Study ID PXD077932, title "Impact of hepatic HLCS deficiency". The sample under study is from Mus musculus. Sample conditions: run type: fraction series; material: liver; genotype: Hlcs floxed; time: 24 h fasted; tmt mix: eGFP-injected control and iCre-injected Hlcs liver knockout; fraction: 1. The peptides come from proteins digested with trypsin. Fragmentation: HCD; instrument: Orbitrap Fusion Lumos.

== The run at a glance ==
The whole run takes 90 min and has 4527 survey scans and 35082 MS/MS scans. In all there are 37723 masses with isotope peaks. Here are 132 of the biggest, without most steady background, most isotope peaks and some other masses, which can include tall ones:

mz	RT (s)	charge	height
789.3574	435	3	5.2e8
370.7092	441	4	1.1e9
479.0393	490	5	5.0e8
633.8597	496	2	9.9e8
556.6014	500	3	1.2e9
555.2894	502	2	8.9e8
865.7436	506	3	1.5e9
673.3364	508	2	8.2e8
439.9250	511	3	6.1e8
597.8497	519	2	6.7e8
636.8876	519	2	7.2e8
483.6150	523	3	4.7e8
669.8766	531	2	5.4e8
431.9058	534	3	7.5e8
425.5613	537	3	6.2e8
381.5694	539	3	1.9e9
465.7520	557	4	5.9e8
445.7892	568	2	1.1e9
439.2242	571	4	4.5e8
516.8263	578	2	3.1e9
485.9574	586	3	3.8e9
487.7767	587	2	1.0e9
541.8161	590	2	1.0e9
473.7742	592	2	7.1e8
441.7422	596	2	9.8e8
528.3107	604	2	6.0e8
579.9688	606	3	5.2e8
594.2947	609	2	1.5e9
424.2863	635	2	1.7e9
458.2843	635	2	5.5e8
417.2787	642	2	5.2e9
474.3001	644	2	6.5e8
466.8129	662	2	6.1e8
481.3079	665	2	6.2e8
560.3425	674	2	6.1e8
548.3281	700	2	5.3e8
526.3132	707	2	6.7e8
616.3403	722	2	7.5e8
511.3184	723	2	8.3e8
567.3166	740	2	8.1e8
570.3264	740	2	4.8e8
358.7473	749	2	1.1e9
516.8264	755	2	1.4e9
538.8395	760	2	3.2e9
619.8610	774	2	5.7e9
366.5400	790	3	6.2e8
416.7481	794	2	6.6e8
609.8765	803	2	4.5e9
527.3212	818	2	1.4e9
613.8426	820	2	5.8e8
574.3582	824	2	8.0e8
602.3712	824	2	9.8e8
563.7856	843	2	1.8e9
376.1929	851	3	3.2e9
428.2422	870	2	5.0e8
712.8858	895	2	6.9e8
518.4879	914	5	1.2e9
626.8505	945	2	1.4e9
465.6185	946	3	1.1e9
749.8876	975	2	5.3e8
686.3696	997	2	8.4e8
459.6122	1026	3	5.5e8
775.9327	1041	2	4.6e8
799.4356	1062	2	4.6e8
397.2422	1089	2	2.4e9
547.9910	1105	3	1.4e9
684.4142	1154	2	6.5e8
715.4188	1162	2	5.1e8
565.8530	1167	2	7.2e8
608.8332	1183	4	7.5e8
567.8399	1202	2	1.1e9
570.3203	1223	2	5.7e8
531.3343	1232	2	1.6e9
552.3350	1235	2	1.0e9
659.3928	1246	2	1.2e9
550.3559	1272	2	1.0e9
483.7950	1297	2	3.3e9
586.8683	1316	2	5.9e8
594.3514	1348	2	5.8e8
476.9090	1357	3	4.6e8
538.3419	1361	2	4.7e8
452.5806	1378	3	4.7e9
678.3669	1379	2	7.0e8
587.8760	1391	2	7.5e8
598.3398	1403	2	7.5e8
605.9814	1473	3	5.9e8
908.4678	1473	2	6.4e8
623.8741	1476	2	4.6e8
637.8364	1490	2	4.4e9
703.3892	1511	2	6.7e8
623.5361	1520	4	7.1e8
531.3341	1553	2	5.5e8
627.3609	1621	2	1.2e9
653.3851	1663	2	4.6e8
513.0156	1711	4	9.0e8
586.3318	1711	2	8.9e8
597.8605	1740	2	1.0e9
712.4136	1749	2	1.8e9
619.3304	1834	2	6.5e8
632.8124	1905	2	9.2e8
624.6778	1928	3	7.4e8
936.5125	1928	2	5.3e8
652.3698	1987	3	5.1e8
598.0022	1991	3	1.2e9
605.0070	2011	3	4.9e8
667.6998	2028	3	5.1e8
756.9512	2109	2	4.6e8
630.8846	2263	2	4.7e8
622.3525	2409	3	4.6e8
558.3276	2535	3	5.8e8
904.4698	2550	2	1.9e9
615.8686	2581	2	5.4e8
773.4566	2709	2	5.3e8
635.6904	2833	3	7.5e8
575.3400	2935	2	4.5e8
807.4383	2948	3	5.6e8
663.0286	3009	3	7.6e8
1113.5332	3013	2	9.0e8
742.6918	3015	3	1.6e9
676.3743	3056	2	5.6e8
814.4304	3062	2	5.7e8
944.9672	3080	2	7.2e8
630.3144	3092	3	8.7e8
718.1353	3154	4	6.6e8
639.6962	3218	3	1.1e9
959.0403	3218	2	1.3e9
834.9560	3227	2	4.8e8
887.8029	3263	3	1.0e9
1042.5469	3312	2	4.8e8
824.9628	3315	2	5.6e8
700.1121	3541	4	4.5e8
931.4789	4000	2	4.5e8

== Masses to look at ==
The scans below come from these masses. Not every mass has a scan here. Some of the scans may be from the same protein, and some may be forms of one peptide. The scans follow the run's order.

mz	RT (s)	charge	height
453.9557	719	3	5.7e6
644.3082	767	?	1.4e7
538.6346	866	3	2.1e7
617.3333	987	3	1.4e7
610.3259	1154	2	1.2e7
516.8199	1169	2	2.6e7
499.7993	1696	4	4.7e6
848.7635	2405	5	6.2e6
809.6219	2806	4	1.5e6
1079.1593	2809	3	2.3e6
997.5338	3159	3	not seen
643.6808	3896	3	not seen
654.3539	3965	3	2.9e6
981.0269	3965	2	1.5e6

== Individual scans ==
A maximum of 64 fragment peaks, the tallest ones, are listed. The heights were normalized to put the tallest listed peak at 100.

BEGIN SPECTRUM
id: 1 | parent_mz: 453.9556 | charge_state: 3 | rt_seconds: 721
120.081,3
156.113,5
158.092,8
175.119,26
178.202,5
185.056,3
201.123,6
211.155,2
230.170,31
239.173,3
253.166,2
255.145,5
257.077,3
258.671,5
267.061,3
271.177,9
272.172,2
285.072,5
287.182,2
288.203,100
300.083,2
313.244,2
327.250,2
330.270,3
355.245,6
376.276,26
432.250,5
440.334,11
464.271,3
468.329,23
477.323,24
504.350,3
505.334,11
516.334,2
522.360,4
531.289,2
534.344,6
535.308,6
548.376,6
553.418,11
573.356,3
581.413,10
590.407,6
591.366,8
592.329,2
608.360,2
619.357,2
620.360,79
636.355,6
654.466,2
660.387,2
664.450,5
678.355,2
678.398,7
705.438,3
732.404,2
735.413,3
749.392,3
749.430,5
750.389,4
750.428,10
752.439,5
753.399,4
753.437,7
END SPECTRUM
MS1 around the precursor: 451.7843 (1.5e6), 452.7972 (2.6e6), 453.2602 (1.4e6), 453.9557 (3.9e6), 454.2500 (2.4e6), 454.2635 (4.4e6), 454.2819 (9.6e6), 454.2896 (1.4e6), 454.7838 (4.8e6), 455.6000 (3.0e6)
Matches:
#1 RVVLITSGGTK[+229.1629] (confidence 99%)
Source protein: Phosphopantothenate--cysteine ligase (Ppcs, Q8VDG5)
Peak identities:
- y1, 376.276
- y2, 477.323
- y3, 534.344
- y4, 591.366
- y5, 678.398
- b3, 355.245
- b4, 468.329
- b5, 581.413
- y3-H2O, 516.334
- y3-H2O 2+, 258.671
- y4-H2O, 573.356
- y4-H2O 2+, 287.182
- y5-H2O, 660.387
- b2-NH3 2+, 120.081
- b6-H2O, 664.450
- a3, 327.250
- a4, 440.334
- a5, 553.418
- tag ion, 230.170

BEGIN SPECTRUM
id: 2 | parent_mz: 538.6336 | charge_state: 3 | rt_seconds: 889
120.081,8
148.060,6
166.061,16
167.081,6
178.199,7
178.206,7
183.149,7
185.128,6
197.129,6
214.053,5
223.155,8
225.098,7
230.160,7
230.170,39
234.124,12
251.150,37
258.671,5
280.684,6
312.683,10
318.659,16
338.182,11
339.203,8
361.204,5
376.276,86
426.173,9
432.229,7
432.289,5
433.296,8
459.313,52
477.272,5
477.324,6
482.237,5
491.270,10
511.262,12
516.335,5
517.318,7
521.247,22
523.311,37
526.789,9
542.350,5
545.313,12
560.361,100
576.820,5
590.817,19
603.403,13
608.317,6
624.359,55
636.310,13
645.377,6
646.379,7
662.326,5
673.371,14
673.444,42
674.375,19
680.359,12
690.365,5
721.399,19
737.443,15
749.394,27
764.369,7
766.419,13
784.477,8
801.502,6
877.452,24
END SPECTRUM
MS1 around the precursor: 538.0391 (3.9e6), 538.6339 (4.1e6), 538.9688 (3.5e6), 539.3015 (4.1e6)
Matches:
#1 IHSSGGPLQITM[+15.9949]K[+229.1629] (confidence 99%)
Source protein: Phosphopantothenate--cysteine ligase (Ppcs, Q8VDG5)
Peak identities:
- y1, 376.276
- y2, 523.311
- y3, 624.359
- y3 2+, 312.683
- y4, 737.443
- b2, 251.150
- b3, 338.182
- b5, 482.237
- b7, 636.310
- b7 2+, 318.659
- b8, 749.394
- b9, 877.452
- y2-CH4SO, 459.313
- y3-CH4SO, 560.361
- y3-CH4SO 2+, 280.684
- y4-CH4SO, 673.444
- y5-CH4SO, 801.502
- y11-H2O 2+, 673.371
- b6-H2O, 521.247
- a2, 223.155
- a7, 608.317
- a8, 721.399
- internal-PLQ, 339.203
- tag ion, 230.170

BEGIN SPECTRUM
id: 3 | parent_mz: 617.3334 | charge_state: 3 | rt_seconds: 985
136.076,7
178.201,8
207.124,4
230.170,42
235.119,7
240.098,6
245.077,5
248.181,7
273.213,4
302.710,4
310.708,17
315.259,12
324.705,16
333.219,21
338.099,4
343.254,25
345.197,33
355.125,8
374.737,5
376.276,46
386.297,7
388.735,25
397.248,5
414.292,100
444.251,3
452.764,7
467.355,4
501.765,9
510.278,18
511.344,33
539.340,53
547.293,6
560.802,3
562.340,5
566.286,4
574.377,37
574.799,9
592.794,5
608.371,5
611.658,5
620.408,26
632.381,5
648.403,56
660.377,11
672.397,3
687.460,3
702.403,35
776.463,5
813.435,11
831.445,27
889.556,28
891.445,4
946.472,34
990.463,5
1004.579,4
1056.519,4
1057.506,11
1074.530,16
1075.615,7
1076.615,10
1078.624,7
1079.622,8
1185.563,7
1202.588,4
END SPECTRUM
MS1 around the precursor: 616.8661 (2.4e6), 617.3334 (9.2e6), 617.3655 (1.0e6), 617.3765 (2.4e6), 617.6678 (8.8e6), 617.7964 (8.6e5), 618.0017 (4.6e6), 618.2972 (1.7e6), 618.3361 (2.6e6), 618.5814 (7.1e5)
Matches:
#1 [+229.1629]-LAPHQQDEYYK[+229.1629] (confidence 99%)
Source protein: Phosphatidylcholine-sterol acyltransferase (Lcat, P16301)
Peak identities:
- y1, 376.276
- y2, 539.340
- y3, 702.403
- y4, 831.445
- y5, 946.472
- y6, 1074.530
- y7, 1202.588
- b1, 343.254
- b2, 414.292
- b3, 511.344
- b4, 648.403
- b4 2+, 324.705
- b5, 776.463
- b5 2+, 388.735
- b6 2+, 452.764
- b7 2+, 510.278
- b8 2+, 574.799
- y4-H2O, 813.435
- y6-H2O, 1056.519
- y6-NH3, 1057.506
- y7-NH3, 1185.563
- y7-H2O 2+, 592.794
- b6-NH3 2+, 444.251
- b7-NH3 2+, 501.765
- b8-NH3 2+, 566.286
- a1, 315.259
- a2, 386.297
- a4, 620.408
- precursor-NH3 3+, 611.658
- internal-PH-CO, 207.124
- internal-PH, 235.119
- internal-DE, 245.077
- imm(Y), 136.076
- tag ion, 230.170

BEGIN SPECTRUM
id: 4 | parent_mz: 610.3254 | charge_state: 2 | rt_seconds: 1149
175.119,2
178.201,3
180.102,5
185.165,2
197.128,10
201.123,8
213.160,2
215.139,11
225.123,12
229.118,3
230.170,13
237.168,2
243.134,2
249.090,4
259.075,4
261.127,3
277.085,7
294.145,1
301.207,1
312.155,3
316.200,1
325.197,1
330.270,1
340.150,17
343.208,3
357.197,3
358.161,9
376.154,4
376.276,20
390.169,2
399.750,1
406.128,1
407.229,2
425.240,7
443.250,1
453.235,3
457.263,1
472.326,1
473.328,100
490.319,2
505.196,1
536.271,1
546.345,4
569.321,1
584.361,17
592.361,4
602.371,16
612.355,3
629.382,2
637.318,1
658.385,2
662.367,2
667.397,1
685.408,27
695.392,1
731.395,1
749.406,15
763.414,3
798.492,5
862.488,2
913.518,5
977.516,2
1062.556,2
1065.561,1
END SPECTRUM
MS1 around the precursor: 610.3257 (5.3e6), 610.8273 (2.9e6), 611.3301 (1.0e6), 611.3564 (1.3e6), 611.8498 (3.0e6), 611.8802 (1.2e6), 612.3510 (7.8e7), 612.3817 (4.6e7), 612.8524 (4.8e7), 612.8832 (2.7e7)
Matches:
#1 ELDIM[+15.9949]EPK[+229.1629] (confidence 99%)
Source protein: 26S proteasome non-ATPase regulatory subunit 2 (Psmd2, Q8VDM4)
Peak identities:
- y1, 376.276
- y2, 473.328
- y3, 602.371
- y4, 749.406
- y5, 862.488
- y6, 977.516
- b2, 243.134
- b3, 358.161
- y3-H2O, 584.361
- y4-CH4SO, 685.408
- y4-H2O, 731.395
- y5-CH4SO, 798.492
- y6-CH4SO, 913.518
- b2-H2O, 225.123
- b3-H2O, 340.150
- b4-H2O, 453.235
- a2, 215.139
- internal-LD-CO, 201.123
- internal-LD, 229.118
- internal-M[+15.9949]E-CO, 249.090
- internal-M[+15.9949]E-H2O, 259.075
- internal-IM[+15.9949], 261.127
- internal-M[+15.9949]E, 277.085
- internal-DIM[+15.9949], 376.154
- internal-IM[+15.9949]E, 390.169
- internal-DIM[+15.9949]E, 505.196
- tag ion, 230.170

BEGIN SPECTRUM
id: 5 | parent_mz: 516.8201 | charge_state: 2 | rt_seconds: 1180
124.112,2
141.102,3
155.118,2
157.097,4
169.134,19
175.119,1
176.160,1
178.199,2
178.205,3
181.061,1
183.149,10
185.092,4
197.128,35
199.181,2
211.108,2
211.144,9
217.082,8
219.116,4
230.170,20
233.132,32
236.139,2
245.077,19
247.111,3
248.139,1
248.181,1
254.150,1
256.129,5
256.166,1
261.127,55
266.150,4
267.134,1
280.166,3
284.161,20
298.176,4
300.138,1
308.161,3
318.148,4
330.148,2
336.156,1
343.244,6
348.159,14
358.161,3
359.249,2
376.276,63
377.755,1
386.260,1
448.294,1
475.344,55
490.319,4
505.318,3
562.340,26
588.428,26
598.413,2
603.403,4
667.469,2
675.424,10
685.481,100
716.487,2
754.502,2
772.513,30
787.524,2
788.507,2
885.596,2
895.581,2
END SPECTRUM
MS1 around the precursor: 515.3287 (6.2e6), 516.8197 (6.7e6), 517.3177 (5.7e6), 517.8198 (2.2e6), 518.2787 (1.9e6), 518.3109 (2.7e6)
Matches:
#1 M[+15.9949]LSPLVK[+229.1629] (confidence 99%)
Source protein: Phosphopantothenate--cysteine ligase (Ppcs, Q8VDG5)
Peak identities:
- y1, 376.276
- y2, 475.344
- y3, 588.428
- y4, 685.481
- y4 2+, 343.244
- y5, 772.513
- y6, 885.596
- b2, 261.127
- b3, 348.159
- y1-NH3, 359.249
- y4-H2O, 667.469
- y5-H2O, 754.502
- y5-H2O 2+, 377.755
- b2-CH4SO, 197.128
- b3-CH4SO, 284.161
- b3-H2O, 330.148
- a2, 233.132
- internal-SP-CO, 157.097
- internal-PL-CO, 183.149
- internal-SP, 185.092
- internal-PL, 211.144
- internal-LSP-H2O, 280.166
- internal-LSP, 298.176
- tag ion, 230.170

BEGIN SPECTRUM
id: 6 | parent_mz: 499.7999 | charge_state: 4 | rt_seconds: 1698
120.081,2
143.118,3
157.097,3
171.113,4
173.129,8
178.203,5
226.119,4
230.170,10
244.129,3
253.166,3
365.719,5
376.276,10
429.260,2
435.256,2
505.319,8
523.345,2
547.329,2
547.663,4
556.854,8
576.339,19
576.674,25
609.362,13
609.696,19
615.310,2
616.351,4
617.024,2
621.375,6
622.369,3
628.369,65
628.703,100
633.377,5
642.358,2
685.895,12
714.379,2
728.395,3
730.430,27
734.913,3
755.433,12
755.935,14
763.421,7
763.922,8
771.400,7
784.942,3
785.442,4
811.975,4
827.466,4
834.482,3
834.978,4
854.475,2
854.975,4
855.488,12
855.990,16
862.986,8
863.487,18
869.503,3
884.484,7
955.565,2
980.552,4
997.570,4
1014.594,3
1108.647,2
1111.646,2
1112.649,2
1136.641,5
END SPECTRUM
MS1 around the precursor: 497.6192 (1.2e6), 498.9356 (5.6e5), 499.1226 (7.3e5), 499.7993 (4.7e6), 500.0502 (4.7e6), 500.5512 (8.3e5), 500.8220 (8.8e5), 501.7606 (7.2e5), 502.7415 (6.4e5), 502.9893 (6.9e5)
Matches:
#1 LGVSIREELLRPQEK[+229.1629] (confidence 99%)
Source protein: Na(+)/H(+) exchange regulatory cofactor NHE-RF1 (Nherf1, P70441)
Peak identities:
- y1, 376.276
- y2, 505.319
- y2 2+, 253.166
- y3, 633.377
- y4, 730.430
- y4 2+, 365.719
- y7 2+, 556.854
- y8 2+, 621.375
- y9 2+, 685.895
- y11 3+, 547.329
- y12 3+, 576.339
- y13 3+, 609.362
- y14 3+, 628.369
- b2, 171.113
- b8, 884.484
- b9, 997.570
- y3-NH3, 616.351
- y5-NH3, 869.503
- y5-NH3 2+, 435.256
- y11-NH3 2+, 811.975
- y12-NH3 2+, 855.488
- a2, 143.118
- internal-GV, 157.097
- internal-PQ, 226.119
- internal-GVS, 244.129
- tag ion, 230.170
- y11 3+ isotope, 547.663
- y12 3+ isotope, 576.674
- y13 3+ isotope, 609.696
- y14 3+ isotope, 628.703
- y12-NH3 2+ isotope, 855.990

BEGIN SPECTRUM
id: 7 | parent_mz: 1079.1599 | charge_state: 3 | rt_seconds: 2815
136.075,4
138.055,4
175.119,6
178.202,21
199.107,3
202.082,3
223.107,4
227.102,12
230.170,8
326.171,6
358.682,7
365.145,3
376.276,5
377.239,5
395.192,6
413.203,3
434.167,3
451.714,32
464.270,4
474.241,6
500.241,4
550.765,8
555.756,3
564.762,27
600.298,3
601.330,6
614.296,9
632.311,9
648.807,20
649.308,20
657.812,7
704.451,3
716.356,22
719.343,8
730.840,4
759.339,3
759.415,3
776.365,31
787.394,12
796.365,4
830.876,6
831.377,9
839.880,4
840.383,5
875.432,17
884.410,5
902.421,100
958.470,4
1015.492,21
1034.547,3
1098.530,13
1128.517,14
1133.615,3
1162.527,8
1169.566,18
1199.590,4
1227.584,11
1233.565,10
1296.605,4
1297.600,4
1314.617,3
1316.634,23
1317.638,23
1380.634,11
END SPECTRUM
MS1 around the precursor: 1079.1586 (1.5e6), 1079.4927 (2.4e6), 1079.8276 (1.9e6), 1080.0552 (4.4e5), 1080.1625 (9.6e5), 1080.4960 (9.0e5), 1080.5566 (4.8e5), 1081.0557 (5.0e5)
Matches:
#1 [+229.1629]-FSHDADPEVSYNSIFAM[+15.9949]GM[+15.9949]VGSGTNNAR (confidence 99%)
Source protein: 26S proteasome non-ATPase regulatory subunit 2 (Psmd2, Q8VDM4)
Peak identities:
- y1, 175.119
- y4, 474.241
- y6, 632.311
- y7, 719.343
- y8, 776.365
- y9, 875.432
- b1, 377.239
- b2, 464.270
- b3, 601.330
- b4, 716.356
- b4 2+, 358.682
- b5, 787.394
- b6, 902.421
- b6 2+, 451.714
- b7 2+, 500.241
- b8, 1128.517
- b8 2+, 564.762
- b9, 1227.584
- b9 2+, 614.296
- b10, 1314.617
- b10 2+, 657.812
- b12 2+, 796.365
- b13 2+, 839.880
- y8-NH3, 759.339
- y10-CH4SO, 958.470
- y11-CH4SO, 1015.492
- y12-CH4SO, 1162.527
- y13-CH4SO, 1233.565
- y14-CH4SO, 1380.634
- b6-H2O, 884.410
- b8-H2O 2+, 555.756
- b10-H2O, 1296.605
- b10-H2O 2+, 648.807
- b13-H2O 2+, 830.876
- a9, 1199.590
- internal-PE-CO, 199.107
- internal-NS, 202.082
- internal-PE, 227.102
- internal-PEV, 326.171
- internal-SYN, 365.145
- internal-PEVS, 413.203
- imm(Y), 136.075
- tag ion, 230.170
- b10-H2O 2+ isotope, 649.308
- b13-H2O 2+ isotope, 831.377
- b13 2+ isotope, 840.383
- b10-H2O isotope, 1297.600

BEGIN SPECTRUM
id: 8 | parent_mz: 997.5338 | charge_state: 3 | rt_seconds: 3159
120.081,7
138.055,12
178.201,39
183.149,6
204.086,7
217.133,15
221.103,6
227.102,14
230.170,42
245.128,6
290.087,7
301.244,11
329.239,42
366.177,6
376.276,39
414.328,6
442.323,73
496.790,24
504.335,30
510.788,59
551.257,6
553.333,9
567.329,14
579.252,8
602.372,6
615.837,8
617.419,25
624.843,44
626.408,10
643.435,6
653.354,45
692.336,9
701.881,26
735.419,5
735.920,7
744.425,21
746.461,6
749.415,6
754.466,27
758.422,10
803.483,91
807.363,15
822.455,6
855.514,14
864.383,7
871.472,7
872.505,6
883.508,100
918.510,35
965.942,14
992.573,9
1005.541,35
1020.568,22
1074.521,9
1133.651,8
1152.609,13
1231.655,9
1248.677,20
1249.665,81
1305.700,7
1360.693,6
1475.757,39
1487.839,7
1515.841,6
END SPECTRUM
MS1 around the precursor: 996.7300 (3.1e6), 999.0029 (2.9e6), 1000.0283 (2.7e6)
Matches:
#1 [+229.1629]-VIPSQEHLDGPLPEPFSN[+0.9840]GEIQK[+229.1629] (confidence 99%)
Source protein: Na(+)/H(+) exchange regulatory cofactor NHE-RF1 (Nherf1, P70441)
Peak identities:
- y1, 376.276
- y2, 504.335
- y3, 617.419
- y4, 746.461
- y5, 803.483
- y6, 918.510
- y7, 1005.541
- y8, 1152.609
- y9, 1249.665
- y11, 1475.757
- b1, 329.239
- b2, 442.323
- b4, 626.408
- b5, 754.466
- b6, 883.508
- b7, 1020.568
- b7 2+, 510.788
- b8, 1133.651
- b8 2+, 567.329
- b9, 1248.677
- b9 2+, 624.843
- b10, 1305.700
- b10 2+, 653.354
- b11 2+, 701.881
- b12, 1515.841
- b12 2+, 758.422
- b14 2+, 871.472
- y10-H2O, 1360.693
- b9-NH3, 1231.655
- b9-H2O 2+, 615.837
- b12-H2O 2+, 749.415
- a1, 301.244
- a2, 414.328
- a6, 855.514
- a7, 992.573
- a12, 1487.839
- internal-PF-CO, 217.133
- internal-PE, 227.102
- internal-PF, 245.128
- internal-HLD, 366.177
- internal-PSQEH, 579.252
- internal-PSQEHL, 692.336
- imm(F), 120.081
- tag ion, 230.170

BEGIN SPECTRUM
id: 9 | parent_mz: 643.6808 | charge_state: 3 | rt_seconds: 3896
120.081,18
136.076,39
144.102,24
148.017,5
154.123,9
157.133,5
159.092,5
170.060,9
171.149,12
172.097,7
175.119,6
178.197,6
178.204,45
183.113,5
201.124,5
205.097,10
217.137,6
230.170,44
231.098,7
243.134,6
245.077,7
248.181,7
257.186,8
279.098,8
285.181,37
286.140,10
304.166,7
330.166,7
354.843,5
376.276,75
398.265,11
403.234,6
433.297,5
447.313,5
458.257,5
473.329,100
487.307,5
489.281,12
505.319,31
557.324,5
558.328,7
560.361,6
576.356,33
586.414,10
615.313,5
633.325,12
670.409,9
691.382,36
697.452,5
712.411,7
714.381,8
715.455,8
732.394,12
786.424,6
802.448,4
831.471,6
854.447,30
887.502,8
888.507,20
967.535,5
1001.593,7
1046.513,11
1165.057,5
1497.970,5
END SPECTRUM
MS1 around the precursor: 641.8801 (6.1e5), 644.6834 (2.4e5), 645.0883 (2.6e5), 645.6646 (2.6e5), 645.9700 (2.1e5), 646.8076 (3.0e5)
Matches:
#1 FGVVTEVVMIYDAEK[+229.1629] (confidence 99%)
Source protein: DAZ-associated protein 1 (Dazap1, Q9JII5)
Peak identities:
- y1, 376.276
- y2, 505.319
- y3, 576.356
- y4, 691.382
- y5, 854.447
- y6, 967.535
- b2, 205.097
- b3, 304.166
- b4, 403.234
- b6, 633.325
- b7, 732.394
- y2-H2O, 487.307
- b6-H2O, 615.313
- b7-H2O, 714.381
- internal-VTE, 330.166
- imm(F), 120.081
- imm(Y), 136.076
- tag ion, 230.170

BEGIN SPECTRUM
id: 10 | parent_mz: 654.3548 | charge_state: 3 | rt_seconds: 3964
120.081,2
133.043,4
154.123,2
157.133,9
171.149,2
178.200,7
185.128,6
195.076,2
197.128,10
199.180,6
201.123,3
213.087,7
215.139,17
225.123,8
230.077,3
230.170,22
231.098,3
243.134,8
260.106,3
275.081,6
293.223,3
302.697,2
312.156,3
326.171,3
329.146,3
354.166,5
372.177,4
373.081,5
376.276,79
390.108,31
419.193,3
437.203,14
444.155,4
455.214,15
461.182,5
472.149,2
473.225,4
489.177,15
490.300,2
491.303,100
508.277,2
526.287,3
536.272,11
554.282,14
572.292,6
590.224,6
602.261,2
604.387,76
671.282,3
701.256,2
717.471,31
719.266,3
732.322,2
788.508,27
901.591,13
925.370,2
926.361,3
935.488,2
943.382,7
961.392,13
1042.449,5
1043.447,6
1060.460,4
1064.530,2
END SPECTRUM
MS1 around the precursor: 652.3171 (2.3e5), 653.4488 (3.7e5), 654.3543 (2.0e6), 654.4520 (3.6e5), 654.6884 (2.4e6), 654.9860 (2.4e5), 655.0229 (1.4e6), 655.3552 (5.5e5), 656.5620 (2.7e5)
Matches:
#1 ELETVC[+57.0215]NDVLALLDK[+229.1629] (confidence 99%)
Source protein: 14-3-3 protein eta (Ywhah, P68510)
Peak identities:
- y1, 376.276
- y2, 491.303
- y3, 604.387
- y3 2+, 302.697
- y4, 717.471
- y5, 788.508
- y6, 901.591
- b2, 243.134
- b3, 372.177
- b4, 473.225
- b5, 572.292
- b6, 732.322
- b8, 961.392
- b9, 1060.460
- b2-H2O, 225.123
- b3-H2O, 354.166
- b4-H2O, 455.214
- b5-H2O, 554.282
- b8-H2O, 943.382
- b9-H2O, 1042.449
- a2, 215.139
- internal-LA-CO, 157.133
- internal-LA, 185.128
- internal-TV, 201.123
- internal-ET-H2O, 213.087
- internal-ND, 230.077
- internal-ET, 231.098
- internal-VC[+57.0215], 260.106
- internal-C[+57.0215]N, 275.081
- internal-NDV, 329.146
- internal-C[+57.0215]ND, 390.108
- internal-VC[+57.0215]ND, 489.177
- imm(C(cam)), 133.043
- tag ion, 230.170
- b9-H2O isotope, 1043.447

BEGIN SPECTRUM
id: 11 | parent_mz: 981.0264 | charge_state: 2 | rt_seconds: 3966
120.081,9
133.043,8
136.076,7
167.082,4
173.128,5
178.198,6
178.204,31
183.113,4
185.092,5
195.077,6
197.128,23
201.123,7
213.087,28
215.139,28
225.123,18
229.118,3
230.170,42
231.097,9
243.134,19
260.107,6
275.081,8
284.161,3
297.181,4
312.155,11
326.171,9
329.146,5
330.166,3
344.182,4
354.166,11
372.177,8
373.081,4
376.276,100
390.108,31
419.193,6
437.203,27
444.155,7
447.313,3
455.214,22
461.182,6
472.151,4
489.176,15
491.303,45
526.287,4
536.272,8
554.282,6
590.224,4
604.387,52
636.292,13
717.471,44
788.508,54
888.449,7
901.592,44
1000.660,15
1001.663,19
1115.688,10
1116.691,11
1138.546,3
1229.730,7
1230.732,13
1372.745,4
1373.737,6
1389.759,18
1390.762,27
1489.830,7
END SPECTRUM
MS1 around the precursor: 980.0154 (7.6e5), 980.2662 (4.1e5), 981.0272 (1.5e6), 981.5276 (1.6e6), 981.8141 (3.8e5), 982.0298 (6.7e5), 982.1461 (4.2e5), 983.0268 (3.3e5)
Same neutral mass as scan 10, at another charge and at about the same time. Recurring here: scan 10's b2, b3, y1, y2, y3, y4, y5 and y6.
Matches:
#1 ELETVC[+57.0215]NDVLALLDK[+229.1629] (confidence 99%)
Source protein: 14-3-3 protein eta (Ywhah, P68510)
Peak identities:
- y1, 376.276
- y2, 491.303
- y3, 604.387
- y4, 717.471
- y5, 788.508
- y6, 901.592
- y7, 1000.660
- y8, 1115.688
- y9, 1229.730
- y10, 1389.759
- b2, 243.134
- b3, 372.177
- y10-NH3, 1372.745
- b2-H2O, 225.123
- b3-H2O, 354.166
- b4-H2O, 455.214
- b5-H2O, 554.282
- a2, 215.139
- a3, 344.182
- internal-TV-CO, 173.128
- internal-TV-H2O, 183.113
- internal-TV, 201.123
- internal-ET-H2O, 213.087
- internal-LD, 229.118
- internal-ET, 231.097
- internal-VC[+57.0215], 260.107
- internal-C[+57.0215]N, 275.081
- internal-ETV-H2O, 312.155
- internal-NDV, 329.146
- internal-ETV, 330.166
- internal-C[+57.0215]ND, 390.108
- internal-VC[+57.0215]ND, 489.176
- imm(C(cam)), 133.043
- tag ion, 230.170
- y7 isotope, 1001.663
- y8 isotope, 1116.691
- y10-NH3 isotope, 1373.737
- y10 isotope, 1390.762

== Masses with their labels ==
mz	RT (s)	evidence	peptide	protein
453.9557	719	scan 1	RVVLITSGGTK[+229.1629]	Ppcs
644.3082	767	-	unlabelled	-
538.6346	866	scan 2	IHSSGGPLQITM[+15.9949]K[+229.1629]	Ppcs
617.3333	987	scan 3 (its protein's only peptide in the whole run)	[+229.1629]-LAPHQQDEYYK[+229.1629]	Lcat (rests on one peptide)
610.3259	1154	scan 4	ELDIM[+15.9949]EPK[+229.1629]	Psmd2
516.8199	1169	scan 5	M[+15.9949]LSPLVK[+229.1629]	Ppcs
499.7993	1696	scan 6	LGVSIREELLRPQEK[+229.1629]	Nherf1
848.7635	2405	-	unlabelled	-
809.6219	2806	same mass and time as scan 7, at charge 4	[+229.1629]-FSHDADPEVSYNSIFAM[+15.9949]GM[+15.9949]VGSGTNNAR	Psmd2
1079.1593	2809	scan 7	[+229.1629]-FSHDADPEVSYNSIFAM[+15.9949]GM[+15.9949]VGSGTNNAR	Psmd2
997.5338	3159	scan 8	[+229.1629]-VIPSQEHLDGPLPEPFSN[+0.9840]GEIQK[+229.1629]	Nherf1
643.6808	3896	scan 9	FGVVTEVVMIYDAEK[+229.1629]	Dazap1
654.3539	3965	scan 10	ELETVC[+57.0215]NDVLALLDK[+229.1629]	Ywhah
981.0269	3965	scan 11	ELETVC[+57.0215]NDVLALLDK[+229.1629]	Ywhah

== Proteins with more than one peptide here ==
- Scans 1, 2 and 5: 3 peptides of Phosphopantothenate--cysteine ligase (Ppcs, Q8VDG5). These scans cover residues 36-46, 196-208 and 213-219 of its 311 residues.
- Scans 4 and 7: 2 peptides of 26S proteasome non-ATPase regulatory subunit 2 (Psmd2, Q8VDM4). These scans cover residues 336-343 and 713-740 of its 908 residues.
- Scans 6 and 8: 2 peptides of Na(+)/H(+) exchange regulatory cofactor NHE-RF1 (Nherf1, P70441). These scans cover residues 102-116 and 239-261 of its 355 residues.